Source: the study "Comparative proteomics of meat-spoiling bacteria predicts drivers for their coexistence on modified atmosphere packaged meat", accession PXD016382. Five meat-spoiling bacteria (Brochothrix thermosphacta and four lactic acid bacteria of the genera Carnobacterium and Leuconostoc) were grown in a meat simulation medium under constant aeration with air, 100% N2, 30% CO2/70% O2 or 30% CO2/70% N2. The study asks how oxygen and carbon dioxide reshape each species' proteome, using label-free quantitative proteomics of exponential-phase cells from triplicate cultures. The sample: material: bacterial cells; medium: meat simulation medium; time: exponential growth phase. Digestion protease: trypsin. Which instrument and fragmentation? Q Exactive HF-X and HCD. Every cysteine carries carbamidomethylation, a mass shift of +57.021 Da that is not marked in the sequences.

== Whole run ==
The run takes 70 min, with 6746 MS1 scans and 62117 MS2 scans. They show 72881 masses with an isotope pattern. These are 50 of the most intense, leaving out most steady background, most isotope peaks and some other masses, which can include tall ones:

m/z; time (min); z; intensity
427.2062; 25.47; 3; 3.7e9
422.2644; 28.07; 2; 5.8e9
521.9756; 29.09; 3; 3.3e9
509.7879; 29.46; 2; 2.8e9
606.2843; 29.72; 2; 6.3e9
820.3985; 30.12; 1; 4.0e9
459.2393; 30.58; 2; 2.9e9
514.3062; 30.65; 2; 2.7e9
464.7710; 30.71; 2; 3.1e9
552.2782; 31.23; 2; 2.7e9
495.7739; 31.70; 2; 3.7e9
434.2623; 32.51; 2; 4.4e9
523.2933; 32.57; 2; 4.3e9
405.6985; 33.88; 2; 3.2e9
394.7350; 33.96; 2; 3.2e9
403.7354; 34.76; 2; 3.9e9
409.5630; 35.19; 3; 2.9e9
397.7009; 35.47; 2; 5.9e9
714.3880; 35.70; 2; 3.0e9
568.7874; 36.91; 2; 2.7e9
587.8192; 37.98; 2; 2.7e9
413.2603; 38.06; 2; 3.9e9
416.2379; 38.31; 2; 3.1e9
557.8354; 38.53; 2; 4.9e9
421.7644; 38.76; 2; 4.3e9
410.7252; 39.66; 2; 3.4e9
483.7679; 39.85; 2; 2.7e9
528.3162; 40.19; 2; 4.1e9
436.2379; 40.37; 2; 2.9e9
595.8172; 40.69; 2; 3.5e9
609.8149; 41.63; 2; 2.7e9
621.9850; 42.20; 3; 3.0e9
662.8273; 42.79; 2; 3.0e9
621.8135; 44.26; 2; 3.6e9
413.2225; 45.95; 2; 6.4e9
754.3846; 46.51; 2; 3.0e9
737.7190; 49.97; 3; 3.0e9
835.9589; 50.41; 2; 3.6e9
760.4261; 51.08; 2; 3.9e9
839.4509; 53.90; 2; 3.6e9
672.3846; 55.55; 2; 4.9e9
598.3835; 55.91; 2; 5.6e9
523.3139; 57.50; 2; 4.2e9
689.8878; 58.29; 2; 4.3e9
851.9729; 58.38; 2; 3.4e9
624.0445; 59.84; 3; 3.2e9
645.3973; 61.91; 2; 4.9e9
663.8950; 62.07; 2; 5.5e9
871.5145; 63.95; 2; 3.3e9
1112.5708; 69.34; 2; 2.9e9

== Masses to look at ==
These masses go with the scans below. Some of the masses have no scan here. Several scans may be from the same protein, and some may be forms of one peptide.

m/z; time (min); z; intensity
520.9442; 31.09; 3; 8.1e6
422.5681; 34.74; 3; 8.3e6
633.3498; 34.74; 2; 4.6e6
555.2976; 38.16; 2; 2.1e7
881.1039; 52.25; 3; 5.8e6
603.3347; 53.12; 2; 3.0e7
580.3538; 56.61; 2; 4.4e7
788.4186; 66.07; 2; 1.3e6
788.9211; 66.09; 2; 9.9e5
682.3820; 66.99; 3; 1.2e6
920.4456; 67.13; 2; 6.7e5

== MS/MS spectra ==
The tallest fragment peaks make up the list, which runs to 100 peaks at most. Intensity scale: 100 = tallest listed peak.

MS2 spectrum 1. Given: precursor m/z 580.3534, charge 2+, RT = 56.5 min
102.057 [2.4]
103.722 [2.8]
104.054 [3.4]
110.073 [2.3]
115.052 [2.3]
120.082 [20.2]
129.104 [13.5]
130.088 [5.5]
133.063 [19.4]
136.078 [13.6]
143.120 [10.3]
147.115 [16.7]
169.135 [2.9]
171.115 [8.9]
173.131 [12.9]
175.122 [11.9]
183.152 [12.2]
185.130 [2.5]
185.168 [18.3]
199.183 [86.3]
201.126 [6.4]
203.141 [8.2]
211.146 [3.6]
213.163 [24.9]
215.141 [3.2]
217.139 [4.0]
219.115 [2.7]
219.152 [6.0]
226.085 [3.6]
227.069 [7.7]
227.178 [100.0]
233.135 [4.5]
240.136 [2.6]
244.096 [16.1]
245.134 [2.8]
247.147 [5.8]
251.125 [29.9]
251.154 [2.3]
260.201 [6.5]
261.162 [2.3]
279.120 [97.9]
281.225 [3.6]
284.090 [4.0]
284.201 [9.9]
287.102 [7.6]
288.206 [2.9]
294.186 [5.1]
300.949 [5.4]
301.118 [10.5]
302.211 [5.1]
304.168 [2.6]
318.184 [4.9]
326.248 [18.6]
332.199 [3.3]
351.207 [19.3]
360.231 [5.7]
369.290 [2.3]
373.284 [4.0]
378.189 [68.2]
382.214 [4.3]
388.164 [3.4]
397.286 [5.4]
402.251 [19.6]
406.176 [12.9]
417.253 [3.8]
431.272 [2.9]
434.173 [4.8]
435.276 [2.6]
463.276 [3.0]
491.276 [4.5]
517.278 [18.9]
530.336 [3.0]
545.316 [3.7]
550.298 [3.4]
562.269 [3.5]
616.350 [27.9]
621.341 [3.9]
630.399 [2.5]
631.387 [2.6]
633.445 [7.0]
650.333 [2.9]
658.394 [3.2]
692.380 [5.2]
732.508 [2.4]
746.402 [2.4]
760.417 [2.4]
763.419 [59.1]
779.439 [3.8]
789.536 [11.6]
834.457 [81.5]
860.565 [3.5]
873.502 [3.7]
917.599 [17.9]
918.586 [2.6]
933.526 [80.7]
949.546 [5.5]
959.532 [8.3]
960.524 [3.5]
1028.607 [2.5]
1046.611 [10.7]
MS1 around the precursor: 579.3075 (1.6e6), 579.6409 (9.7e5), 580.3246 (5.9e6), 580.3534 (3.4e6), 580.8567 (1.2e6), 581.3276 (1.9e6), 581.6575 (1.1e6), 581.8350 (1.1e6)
Candidate: ILVAFVDNLR (near certain)
From: Transcriptional regulator CtsR (CKN69_07440, A0A7Z8D0G6)
Assigned peaks:
m/z 120.082: imm F
m/z 143.120: int. VA-CO
m/z 171.115: int. VA
m/z 175.122: y1
m/z 185.168: int. LV-CO
m/z 199.183: a2
m/z 213.163: int. LV
m/z 219.115: int. AF
m/z 219.152: int. FV-CO
m/z 227.178: b2
m/z 247.147: int. FV
m/z 284.201: int. LVA
m/z 288.206: y2
m/z 318.184: int. VAF
m/z 326.248: b3
m/z 369.290: a4
m/z 382.214: y6^2
m/z 397.286: b4
m/z 402.251: y3
m/z 417.253: int. VAFV
m/z 431.272: int. LVAF
m/z 517.278: y4
m/z 616.350: y5
m/z 763.419: y6
m/z 834.457: y7
m/z 933.526: y8
m/z 1028.607: y9-H2O
m/z 1046.611: y9

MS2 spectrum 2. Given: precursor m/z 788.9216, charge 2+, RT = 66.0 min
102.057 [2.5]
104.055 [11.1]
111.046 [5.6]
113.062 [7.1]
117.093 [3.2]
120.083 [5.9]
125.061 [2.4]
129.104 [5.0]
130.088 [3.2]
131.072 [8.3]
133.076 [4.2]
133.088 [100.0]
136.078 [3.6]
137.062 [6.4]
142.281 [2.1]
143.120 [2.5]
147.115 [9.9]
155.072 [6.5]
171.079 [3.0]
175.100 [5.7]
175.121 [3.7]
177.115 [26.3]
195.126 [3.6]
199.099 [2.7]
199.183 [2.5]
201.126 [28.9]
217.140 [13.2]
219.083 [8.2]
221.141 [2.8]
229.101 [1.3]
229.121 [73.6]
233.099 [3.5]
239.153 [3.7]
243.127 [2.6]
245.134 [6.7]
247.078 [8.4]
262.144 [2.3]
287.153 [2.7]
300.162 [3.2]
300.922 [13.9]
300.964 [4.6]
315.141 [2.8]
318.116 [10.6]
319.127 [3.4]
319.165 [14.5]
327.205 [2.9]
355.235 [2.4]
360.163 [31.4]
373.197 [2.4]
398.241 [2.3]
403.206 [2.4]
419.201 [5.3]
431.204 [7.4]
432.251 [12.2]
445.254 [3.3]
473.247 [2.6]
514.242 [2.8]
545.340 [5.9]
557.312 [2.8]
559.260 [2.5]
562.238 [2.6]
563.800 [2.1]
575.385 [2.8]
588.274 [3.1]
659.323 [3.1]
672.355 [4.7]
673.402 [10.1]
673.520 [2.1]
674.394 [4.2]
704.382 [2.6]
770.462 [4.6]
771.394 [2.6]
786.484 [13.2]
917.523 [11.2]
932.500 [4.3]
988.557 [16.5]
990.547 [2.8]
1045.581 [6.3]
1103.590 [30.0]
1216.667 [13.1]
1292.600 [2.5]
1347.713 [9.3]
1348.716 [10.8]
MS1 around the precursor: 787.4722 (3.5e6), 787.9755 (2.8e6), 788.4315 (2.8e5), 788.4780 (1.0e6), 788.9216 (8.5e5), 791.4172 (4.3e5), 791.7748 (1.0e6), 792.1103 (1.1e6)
Candidate: VEMLDAMIQIIGDK selected as M+1 (near certain)
From: Transcriptional regulator CtsR (CKN69_07440, A0A7Z8D0G6)
Assigned peaks:
m/z 102.057: imm E
m/z 104.055: imm M
m/z 129.104: y1-H2O
m/z 130.088: y1-NH3
m/z 147.115: y1
m/z 201.126: a2
m/z 217.140: int. ML-CO
m/z 229.121: b2
m/z 245.134: int. ML
m/z 262.144: y2
m/z 300.162: int. LDA
m/z 318.116: int. DAM
m/z 319.165: y3
m/z 355.235: int. IQI
m/z 360.163: b3
m/z 373.197: int. MIQ
m/z 431.204: int. MLDA
m/z 432.251: y4
m/z 445.254: a4
m/z 473.247: b4
m/z 545.340: y5
m/z 588.274: b5
m/z 659.323: b6
m/z 673.402: y6
m/z 786.484: y7
m/z 917.523: y8
m/z 988.557: y9
m/z 1103.590: y10
m/z 1216.667: y11
m/z 1347.713: y12
m/z 1348.716: y12 13C

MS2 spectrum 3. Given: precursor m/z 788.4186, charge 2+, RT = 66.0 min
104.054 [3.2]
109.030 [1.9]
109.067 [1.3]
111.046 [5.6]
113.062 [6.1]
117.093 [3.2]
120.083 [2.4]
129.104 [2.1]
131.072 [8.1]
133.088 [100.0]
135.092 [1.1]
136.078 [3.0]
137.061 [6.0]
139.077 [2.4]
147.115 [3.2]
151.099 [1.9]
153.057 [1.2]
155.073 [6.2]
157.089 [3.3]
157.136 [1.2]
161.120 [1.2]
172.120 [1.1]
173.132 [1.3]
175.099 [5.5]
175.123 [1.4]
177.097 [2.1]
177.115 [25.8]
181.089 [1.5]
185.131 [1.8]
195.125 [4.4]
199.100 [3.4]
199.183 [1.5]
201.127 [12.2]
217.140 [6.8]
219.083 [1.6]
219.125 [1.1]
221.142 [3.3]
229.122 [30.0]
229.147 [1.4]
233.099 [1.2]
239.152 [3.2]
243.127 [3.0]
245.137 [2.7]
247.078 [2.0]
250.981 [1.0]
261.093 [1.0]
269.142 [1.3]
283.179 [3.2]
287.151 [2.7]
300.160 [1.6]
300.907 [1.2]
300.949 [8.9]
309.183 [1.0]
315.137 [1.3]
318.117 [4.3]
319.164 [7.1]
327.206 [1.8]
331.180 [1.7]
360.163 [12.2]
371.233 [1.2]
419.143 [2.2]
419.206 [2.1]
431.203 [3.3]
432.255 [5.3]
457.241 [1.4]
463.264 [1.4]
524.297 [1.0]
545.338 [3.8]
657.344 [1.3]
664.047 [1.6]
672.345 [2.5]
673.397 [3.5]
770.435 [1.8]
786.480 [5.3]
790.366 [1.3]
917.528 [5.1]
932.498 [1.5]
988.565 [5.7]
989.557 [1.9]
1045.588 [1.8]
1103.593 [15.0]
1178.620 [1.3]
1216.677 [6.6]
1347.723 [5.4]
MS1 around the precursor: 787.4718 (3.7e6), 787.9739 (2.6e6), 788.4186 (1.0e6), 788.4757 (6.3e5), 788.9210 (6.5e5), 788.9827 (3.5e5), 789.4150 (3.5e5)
Candidate: VEMLDAMIQIIGDK (near certain)
From: Transcriptional regulator CtsR (CKN69_07440, A0A7Z8D0G6)
Assigned peaks:
m/z 104.054: imm M
m/z 129.104: y1-H2O
m/z 147.115: y1
m/z 201.127: a2
m/z 229.122: b2
m/z 300.160: int. LDA
m/z 318.117: int. DAM
m/z 319.164: y3
m/z 360.163: b3
m/z 431.203: int. MLDA
m/z 432.255: y4
m/z 545.338: y5
m/z 673.397: y6
m/z 786.480: y7
m/z 790.366: b7
m/z 917.528: y8
m/z 988.565: y9
m/z 1103.593: y10
m/z 1216.677: y11
m/z 1347.723: y12

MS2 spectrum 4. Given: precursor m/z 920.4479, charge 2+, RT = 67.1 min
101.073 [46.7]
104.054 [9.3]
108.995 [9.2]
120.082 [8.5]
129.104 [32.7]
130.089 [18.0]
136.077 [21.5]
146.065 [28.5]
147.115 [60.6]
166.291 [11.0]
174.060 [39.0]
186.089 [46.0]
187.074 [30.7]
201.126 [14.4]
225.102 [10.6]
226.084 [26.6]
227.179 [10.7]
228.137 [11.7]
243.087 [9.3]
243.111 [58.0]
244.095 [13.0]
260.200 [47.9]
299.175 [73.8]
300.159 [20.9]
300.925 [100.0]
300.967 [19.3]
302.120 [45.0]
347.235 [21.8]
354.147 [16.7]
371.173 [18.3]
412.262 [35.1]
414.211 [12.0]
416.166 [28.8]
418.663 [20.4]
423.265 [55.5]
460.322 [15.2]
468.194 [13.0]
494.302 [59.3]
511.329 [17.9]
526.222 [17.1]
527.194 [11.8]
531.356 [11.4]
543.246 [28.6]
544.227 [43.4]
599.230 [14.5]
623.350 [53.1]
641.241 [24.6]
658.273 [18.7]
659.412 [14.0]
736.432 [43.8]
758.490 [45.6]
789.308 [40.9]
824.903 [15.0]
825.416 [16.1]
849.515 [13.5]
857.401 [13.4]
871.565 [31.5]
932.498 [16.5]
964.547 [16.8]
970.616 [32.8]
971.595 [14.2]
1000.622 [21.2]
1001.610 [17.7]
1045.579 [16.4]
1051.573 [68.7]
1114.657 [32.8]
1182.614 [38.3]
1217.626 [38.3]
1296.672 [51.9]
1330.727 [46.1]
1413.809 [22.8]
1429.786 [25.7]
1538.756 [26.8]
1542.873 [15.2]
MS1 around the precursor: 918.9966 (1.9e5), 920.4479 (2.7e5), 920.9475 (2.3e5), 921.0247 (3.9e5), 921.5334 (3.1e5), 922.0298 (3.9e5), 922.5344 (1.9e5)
Candidate: (+42.01)-MQNQNMSDIIEAYLK (near certain)
From: Transcriptional regulator CtsR (CKN69_07440, A0A7Z8D0G6)
Assigned peaks:
m/z 101.073: imm Q
m/z 104.054: imm M
m/z 129.104: y1-H2O
m/z 130.089: y1-NH3
m/z 136.077: imm Y
m/z 146.065: a1
m/z 147.115: y1
m/z 174.060: b1
m/z 227.179: int. II
m/z 243.111: int. QN
m/z 260.200: y2
m/z 302.120: b2
m/z 371.173: int. QNQ
m/z 416.166: b3
m/z 423.265: y3
m/z 494.302: y4
m/z 526.222: b4-H2O
m/z 527.194: b4-NH3
m/z 544.227: b4
m/z 623.350: y5
m/z 641.241: b5-NH3
m/z 658.273: b5
m/z 736.432: y6
m/z 789.308: b6
m/z 824.903: y14-H2O^2
m/z 825.416: y14-NH3^2
m/z 849.515: y7
m/z 964.547: y8
m/z 1051.573: y9
m/z 1182.614: y10
m/z 1296.672: y11
m/z 1538.756: y13

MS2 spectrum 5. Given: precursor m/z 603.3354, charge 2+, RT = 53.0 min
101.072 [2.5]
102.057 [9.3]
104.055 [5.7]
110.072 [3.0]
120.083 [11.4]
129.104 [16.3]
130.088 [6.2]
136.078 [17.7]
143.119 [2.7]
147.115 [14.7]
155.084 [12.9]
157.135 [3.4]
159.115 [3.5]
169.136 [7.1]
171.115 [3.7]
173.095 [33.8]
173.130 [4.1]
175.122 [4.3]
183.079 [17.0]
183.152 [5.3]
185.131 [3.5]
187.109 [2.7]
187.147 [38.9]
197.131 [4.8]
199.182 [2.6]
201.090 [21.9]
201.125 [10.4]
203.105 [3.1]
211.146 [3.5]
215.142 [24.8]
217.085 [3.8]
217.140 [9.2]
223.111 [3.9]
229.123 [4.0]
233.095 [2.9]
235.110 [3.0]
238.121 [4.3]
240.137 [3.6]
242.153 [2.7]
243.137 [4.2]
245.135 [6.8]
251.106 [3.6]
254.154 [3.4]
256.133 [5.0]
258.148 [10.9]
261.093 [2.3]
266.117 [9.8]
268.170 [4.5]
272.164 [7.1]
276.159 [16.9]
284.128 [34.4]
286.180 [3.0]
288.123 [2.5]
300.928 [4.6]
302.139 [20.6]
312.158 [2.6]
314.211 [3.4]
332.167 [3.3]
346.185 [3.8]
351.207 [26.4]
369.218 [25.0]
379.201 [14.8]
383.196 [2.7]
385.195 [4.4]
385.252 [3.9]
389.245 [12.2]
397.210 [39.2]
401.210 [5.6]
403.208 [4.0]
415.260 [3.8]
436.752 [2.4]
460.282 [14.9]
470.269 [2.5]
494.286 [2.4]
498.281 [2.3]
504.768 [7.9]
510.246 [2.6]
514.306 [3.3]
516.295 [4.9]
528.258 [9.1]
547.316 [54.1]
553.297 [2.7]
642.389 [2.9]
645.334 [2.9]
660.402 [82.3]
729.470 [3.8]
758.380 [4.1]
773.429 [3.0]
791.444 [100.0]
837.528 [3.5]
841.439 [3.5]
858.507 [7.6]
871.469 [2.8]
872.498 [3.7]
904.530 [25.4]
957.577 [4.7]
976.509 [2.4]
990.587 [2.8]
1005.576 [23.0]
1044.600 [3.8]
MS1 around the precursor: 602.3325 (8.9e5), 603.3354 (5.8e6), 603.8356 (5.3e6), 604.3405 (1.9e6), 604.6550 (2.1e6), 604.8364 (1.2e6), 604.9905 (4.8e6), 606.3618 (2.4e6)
Candidate: EATLMLSALEK (near certain)
From: Transcriptional regulator CtsR (CKN69_07440, A0A7Z8D0G6)
Assigned peaks:
m/z 102.057: a1
m/z 104.055: imm M
m/z 129.104: y1-H2O
m/z 130.088: y1-NH3
m/z 147.115: y1
m/z 157.135: int. AL-CO
m/z 173.095: a2
m/z 173.130: int. LS-CO
m/z 183.079: b2-H2O
m/z 185.131: int. AL
m/z 187.147: int. TL-CO
m/z 197.131: int. TL-H2O
m/z 201.090: b2
m/z 201.125: int. LS
m/z 215.142: int. TL
m/z 217.140: int. LM-CO
m/z 243.137: int. LE
m/z 245.135: int. LM
m/z 254.154: int. LSA-H2O
m/z 258.148: y2-H2O
m/z 268.170: int. ATL-H2O
m/z 272.164: int. LSA
m/z 276.159: y2
m/z 284.128: b3-H2O
m/z 286.180: int. ATL
m/z 302.139: b3
m/z 332.167: int. MLS
m/z 346.185: int. TLM
m/z 385.252: int. LSAL
m/z 389.245: y3
m/z 397.210: b4-H2O
m/z 401.210: int. SALE
m/z 403.208: int. MLSA
m/z 460.282: y4
m/z 494.286: y9-H2O^2
m/z 528.258: b5-H2O
m/z 547.316: y5
m/z 642.389: y6-H2O
m/z 660.402: y6
m/z 773.429: y7-H2O
m/z 791.444: y7
m/z 904.530: y8
m/z 1005.576: y9

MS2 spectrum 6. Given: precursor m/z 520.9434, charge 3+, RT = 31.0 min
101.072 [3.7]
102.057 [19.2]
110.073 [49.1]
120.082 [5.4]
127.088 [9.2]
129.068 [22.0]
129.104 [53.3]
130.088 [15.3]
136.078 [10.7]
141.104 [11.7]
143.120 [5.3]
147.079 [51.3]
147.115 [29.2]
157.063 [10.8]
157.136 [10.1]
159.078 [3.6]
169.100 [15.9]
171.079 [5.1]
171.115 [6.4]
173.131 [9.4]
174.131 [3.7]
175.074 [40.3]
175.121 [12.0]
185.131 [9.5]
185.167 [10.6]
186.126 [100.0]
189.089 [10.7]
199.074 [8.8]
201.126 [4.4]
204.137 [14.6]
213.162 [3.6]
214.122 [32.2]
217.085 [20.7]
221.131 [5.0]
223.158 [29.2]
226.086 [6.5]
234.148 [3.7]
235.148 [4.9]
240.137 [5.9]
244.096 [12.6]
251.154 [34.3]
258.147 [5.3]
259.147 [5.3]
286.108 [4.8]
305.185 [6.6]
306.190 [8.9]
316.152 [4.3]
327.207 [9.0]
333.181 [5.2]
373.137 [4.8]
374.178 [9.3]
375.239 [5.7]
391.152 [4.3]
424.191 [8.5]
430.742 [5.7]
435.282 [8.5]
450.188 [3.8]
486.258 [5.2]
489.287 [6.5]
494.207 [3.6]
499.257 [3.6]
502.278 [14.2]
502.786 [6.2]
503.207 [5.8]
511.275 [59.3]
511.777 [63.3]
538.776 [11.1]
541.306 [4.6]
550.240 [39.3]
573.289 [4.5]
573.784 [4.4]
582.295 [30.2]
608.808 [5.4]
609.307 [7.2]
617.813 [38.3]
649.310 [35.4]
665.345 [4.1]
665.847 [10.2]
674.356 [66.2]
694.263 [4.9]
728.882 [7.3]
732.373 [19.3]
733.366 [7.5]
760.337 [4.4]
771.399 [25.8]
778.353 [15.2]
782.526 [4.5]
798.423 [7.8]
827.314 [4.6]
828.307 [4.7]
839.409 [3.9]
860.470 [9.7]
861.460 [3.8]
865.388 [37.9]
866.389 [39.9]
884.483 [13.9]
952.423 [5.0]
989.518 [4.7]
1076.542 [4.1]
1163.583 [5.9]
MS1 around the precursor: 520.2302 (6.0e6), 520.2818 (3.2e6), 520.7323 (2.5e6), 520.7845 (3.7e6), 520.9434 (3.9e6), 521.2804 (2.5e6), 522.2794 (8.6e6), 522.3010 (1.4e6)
Candidate: NVLASSEKNENSLR (near certain)
From: Transcriptional regulator CtsR (CKN69_07440, A0A7Z8D0G6)
Assigned peaks:
m/z 102.057: imm E
m/z 175.121: y1
m/z 186.126: a2
m/z 214.122: b2
m/z 327.207: b3
m/z 375.239: y3
m/z 430.742: y7^2
m/z 486.258: y8-H2O^2
m/z 489.287: y4
m/z 538.776: y9^2
m/z 573.289: y10-H2O^2
m/z 573.784: y10-NH3^2
m/z 582.295: y10^2
m/z 608.808: y11-H2O^2
m/z 609.307: y11-H2O^2 13C
m/z 617.813: y11^2
m/z 665.345: y12-H2O^2
m/z 665.847: y12-NH3^2
m/z 674.356: y12^2
m/z 732.373: y6
m/z 860.470: y7
m/z 989.518: y8
m/z 1076.542: y9
m/z 1163.583: y10

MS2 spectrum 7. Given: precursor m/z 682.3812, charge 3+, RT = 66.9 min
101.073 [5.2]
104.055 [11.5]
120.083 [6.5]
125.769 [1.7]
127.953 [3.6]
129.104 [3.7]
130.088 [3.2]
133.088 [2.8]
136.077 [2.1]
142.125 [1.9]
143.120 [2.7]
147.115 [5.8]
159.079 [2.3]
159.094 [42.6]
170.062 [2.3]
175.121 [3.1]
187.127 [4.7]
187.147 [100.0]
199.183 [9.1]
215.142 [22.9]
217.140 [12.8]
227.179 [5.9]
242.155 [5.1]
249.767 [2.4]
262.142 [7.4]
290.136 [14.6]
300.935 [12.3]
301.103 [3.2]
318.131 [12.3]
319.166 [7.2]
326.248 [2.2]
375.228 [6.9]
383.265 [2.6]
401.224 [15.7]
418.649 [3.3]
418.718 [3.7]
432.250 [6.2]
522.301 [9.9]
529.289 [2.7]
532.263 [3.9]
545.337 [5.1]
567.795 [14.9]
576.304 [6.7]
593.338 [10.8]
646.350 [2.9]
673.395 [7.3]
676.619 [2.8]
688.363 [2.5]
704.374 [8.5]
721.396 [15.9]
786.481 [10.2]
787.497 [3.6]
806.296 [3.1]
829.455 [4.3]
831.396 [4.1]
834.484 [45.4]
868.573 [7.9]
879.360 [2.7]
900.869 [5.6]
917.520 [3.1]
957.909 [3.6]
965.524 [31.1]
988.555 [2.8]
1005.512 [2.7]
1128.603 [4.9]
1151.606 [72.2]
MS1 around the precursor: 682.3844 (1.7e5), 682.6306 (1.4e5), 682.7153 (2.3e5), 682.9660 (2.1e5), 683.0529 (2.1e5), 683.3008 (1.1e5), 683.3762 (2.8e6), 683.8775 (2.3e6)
Compared with scan 3, this peptide measures about 469.30 Da heavier. The peaks in common include that scan's y1, y3, y4, y5, y6, y7, y8 and y9. Shifted by that mass: scan 3's b3 to 829.455 (b7 here).
Candidate: LLDKVEMLDAMIQIIGDK (very likely)
From: Transcriptional regulator CtsR (CKN69_07440, A0A7Z8D0G6)
Assigned peaks:
m/z 101.073: imm Q
m/z 104.055: imm M
m/z 129.104: y1-H2O
m/z 130.088: y1-NH3
m/z 147.115: y1
m/z 199.183: a2
m/z 227.179: b2
m/z 262.142: y2
m/z 319.166: y3
m/z 432.250: y4
m/z 529.289: b9^2
m/z 545.337: y5
m/z 673.395: y6
m/z 786.481: y7
m/z 829.455: b7
m/z 917.520: y8
m/z 988.555: y9
m/z 1128.603: b10
Likely co-fragmented peptide: TIWMLQAFLDK, 2+, precursor 683.37. Ions: b2 215.142, y3 375.228, b3 401.224, y4 522.301, b4 532.263, y5 593.338, y6 721.396, y7 834.484, y8 965.524, y9 1151.606

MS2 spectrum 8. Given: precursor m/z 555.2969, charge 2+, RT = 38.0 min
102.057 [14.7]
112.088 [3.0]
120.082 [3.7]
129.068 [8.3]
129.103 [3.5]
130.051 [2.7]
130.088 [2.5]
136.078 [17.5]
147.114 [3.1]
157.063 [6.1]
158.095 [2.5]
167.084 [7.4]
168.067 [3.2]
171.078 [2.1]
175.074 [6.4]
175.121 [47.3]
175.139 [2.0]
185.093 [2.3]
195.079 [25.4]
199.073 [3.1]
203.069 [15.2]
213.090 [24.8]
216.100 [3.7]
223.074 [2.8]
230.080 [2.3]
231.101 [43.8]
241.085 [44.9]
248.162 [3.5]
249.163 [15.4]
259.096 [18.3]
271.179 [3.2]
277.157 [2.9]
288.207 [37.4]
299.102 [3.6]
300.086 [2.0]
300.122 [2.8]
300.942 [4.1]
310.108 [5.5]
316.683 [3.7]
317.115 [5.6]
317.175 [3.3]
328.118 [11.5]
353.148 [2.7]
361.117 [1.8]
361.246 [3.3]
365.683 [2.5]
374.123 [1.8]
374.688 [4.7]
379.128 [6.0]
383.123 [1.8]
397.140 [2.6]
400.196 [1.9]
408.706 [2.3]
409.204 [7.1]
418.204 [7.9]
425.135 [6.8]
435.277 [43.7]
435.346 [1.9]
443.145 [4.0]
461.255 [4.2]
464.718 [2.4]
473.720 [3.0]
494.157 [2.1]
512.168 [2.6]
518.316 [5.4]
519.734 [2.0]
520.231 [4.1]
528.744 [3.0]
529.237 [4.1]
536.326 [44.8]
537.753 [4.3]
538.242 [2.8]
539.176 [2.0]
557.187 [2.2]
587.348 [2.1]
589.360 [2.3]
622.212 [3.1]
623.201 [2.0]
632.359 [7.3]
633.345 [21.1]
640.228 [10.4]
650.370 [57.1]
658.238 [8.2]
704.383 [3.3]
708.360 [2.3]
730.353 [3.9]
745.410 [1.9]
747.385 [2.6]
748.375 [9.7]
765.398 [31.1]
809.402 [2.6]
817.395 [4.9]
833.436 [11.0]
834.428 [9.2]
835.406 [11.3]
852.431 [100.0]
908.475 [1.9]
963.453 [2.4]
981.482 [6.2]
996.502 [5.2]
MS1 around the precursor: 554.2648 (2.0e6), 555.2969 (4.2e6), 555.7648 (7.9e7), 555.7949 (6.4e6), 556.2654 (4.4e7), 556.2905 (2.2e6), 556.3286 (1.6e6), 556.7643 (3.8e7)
Candidate: LYEDEVITK (very likely)
From: Transcriptional regulator CtsR (CKN69_07440, A0A7Z8D0G6)
Assigned peaks:
m/z 102.057: imm E
m/z 129.103: y1-H2O
m/z 130.088: y1-NH3
m/z 136.078: imm Y
m/z 147.114: y1
m/z 248.162: y2
m/z 249.163: a2
m/z 277.157: b2
m/z 361.246: y3
m/z 408.706: y7-NH3^2
m/z 589.360: y5
m/z 704.383: y6
m/z 833.436: y7
m/z 996.502: y8

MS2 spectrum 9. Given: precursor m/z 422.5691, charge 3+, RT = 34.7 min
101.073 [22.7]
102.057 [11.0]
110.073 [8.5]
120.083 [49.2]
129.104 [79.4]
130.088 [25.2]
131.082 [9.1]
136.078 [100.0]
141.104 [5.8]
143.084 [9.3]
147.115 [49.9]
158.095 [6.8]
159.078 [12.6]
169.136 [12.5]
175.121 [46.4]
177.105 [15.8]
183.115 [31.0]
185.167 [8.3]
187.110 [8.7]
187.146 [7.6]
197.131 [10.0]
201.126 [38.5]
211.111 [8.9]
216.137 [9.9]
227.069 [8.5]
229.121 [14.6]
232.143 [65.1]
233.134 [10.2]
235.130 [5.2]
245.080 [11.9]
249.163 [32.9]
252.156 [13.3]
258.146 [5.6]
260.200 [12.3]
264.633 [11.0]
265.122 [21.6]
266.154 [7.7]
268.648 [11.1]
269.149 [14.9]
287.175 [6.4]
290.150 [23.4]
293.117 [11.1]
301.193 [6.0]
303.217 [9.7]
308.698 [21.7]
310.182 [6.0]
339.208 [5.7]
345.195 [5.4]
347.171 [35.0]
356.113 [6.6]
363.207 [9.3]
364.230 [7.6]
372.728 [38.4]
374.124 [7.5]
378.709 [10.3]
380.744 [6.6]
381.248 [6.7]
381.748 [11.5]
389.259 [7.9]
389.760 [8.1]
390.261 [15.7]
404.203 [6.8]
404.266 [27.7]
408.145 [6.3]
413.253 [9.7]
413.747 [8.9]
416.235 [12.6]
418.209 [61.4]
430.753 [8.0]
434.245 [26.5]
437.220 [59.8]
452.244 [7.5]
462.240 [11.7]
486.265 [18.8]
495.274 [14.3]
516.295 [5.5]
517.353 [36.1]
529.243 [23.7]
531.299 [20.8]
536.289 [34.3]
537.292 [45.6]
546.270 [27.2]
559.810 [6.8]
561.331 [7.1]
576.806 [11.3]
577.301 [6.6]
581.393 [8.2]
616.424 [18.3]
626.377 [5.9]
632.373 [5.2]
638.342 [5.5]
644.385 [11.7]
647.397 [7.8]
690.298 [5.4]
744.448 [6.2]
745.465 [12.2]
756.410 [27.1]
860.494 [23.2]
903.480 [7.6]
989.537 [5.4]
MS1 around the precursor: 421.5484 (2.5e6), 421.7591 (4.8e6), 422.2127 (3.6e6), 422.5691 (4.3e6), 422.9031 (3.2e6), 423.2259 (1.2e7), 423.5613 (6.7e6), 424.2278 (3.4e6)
Compared with scan 8, the neutral mass is about 156.11 Da heavier. Shifted by that mass: scan 8's y1 to 303.217 (y2 here), y2 to 404.266 (y3 here), y3 to 517.353 (y4 here), y5 to 745.465 (y6 here), y6 to 860.494 (y7 here).
Candidate: LYEDEVITKR (near certain)
From: Transcriptional regulator CtsR (CKN69_07440, A0A7Z8D0G6)
Assigned peaks:
m/z 102.057: imm E
m/z 136.078: imm Y
m/z 158.095: y1-NH3
m/z 175.121: y1
m/z 249.163: a2
m/z 303.217: y2
m/z 356.113: int. EDE-H2O
m/z 364.230: y6-H2O^2
m/z 374.124: int. EDE
m/z 404.266: y3
m/z 408.145: int. YED
m/z 430.753: y7^2
m/z 486.265: y8-H2O^2
m/z 495.274: y8^2
m/z 517.353: y4
m/z 537.292: b9-H2O^2
m/z 576.806: y9^2
m/z 616.424: y5
m/z 745.465: y6
m/z 860.494: y7
m/z 989.537: y8

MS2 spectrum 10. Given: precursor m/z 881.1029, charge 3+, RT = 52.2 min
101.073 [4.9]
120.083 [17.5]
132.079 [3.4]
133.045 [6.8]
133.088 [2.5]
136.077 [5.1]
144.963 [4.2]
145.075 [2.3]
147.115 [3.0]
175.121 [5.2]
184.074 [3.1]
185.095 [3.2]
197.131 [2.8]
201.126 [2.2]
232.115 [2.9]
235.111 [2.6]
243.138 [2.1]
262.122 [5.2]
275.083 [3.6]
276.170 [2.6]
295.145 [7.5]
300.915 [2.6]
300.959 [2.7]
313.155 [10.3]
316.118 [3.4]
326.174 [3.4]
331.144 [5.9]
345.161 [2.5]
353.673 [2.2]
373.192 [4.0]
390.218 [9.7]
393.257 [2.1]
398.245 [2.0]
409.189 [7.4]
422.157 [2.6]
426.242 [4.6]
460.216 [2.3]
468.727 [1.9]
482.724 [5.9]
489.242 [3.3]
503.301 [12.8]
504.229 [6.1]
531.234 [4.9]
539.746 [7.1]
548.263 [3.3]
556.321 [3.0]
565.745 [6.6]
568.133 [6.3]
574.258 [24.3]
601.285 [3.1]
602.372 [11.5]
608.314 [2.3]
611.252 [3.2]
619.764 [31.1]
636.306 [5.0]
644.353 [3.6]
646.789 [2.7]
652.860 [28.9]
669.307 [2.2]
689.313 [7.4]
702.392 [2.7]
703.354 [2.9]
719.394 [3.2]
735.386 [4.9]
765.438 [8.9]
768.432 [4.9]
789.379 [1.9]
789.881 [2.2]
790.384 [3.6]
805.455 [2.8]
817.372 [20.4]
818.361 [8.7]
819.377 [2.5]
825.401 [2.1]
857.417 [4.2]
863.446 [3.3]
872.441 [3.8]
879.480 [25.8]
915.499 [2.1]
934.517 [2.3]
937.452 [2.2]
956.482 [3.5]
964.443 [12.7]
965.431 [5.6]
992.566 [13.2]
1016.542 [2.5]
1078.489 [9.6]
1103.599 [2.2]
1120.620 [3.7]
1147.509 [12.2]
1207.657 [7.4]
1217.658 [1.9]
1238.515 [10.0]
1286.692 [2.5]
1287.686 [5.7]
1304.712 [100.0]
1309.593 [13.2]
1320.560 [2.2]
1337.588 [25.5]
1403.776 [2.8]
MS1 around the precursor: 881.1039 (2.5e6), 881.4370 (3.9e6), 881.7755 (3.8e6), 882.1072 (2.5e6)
Candidate: RSEMANQFNCVPSQINYVINTR (near certain)
From: Transcriptional regulator CtsR (CKN69_07440, A0A7Z8D0G6)
Assigned peaks:
m/z 101.073: imm Q
m/z 120.083: imm F
m/z 133.045: imm C(cam)
m/z 136.077: imm Y
m/z 175.121: y1
m/z 185.095: int. PS
m/z 197.131: int. VP
m/z 262.122: int. FN
m/z 275.083: int. NC
m/z 276.170: y2
m/z 295.145: int. PSQ-H2O
m/z 313.155: int. PSQ
m/z 345.161: b6^2
m/z 373.192: b3
m/z 390.218: y3
m/z 409.189: b7^2
m/z 422.157: int. FNC
m/z 426.242: int. PSQI
m/z 482.724: b8^2
m/z 503.301: y4
m/z 504.229: b4
m/z 531.234: b9-NH3^2
m/z 539.746: b9^2
m/z 602.372: y5
m/z 611.252: b10-NH3^2
m/z 619.764: b10^2
m/z 644.353: y11-NH3^2
m/z 652.860: y11^2
m/z 689.313: b6
m/z 702.392: y12^2
m/z 703.354: int. PSQINY
m/z 765.438: y6
m/z 789.379: a7
m/z 817.372: b7
m/z 879.480: y7
m/z 964.443: b8
m/z 992.566: y8
m/z 1078.489: b9
m/z 1103.599: y9-NH3
m/z 1120.620: y9
m/z 1207.657: y10
m/z 1238.515: b10
m/z 1286.692: y11-H2O
m/z 1287.686: y11-NH3
m/z 1304.712: y11
m/z 1309.593: a11
m/z 1320.560: b11-NH3
m/z 1337.588: b11
m/z 1403.776: y12

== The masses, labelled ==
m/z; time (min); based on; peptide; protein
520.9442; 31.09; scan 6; NVLASSEKNENSLR; Transcriptional regulator CtsR (A0A7Z8D0G6)
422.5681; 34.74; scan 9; LYEDEVITKR; Transcriptional regulator CtsR (A0A7Z8D0G6)
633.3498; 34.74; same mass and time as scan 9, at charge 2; LYEDEVITKR; Transcriptional regulator CtsR (A0A7Z8D0G6)
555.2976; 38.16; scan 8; LYEDEVITK; Transcriptional regulator CtsR (A0A7Z8D0G6)
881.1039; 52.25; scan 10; RSEMANQFNCVPSQINYVINTR; Transcriptional regulator CtsR (A0A7Z8D0G6)
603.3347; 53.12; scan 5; EATLMLSALEK; Transcriptional regulator CtsR (A0A7Z8D0G6)
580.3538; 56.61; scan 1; ILVAFVDNLR; Transcriptional regulator CtsR (A0A7Z8D0G6)
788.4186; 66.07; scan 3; VEMLDAMIQIIGDK; Transcriptional regulator CtsR (A0A7Z8D0G6)
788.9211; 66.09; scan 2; VEMLDAMIQIIGDK selected as M+1; Transcriptional regulator CtsR (A0A7Z8D0G6)
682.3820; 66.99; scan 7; LLDKVEMLDAMIQIIGDK; Transcriptional regulator CtsR (A0A7Z8D0G6)
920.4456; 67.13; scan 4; (+42.01)-MQNQNMSDIIEAYLK; Transcriptional regulator CtsR (A0A7Z8D0G6)

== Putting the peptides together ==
- Scans 1, 2, 3, 4, 5, 6, 7, 8, 9 and 10: 9 peptides of Transcriptional regulator CtsR (CKN69_07440, A0A7Z8D0G6). These scans cover residues 1-15, 28-49, 75-92, 105-139 and 142-151 of its 153 residues.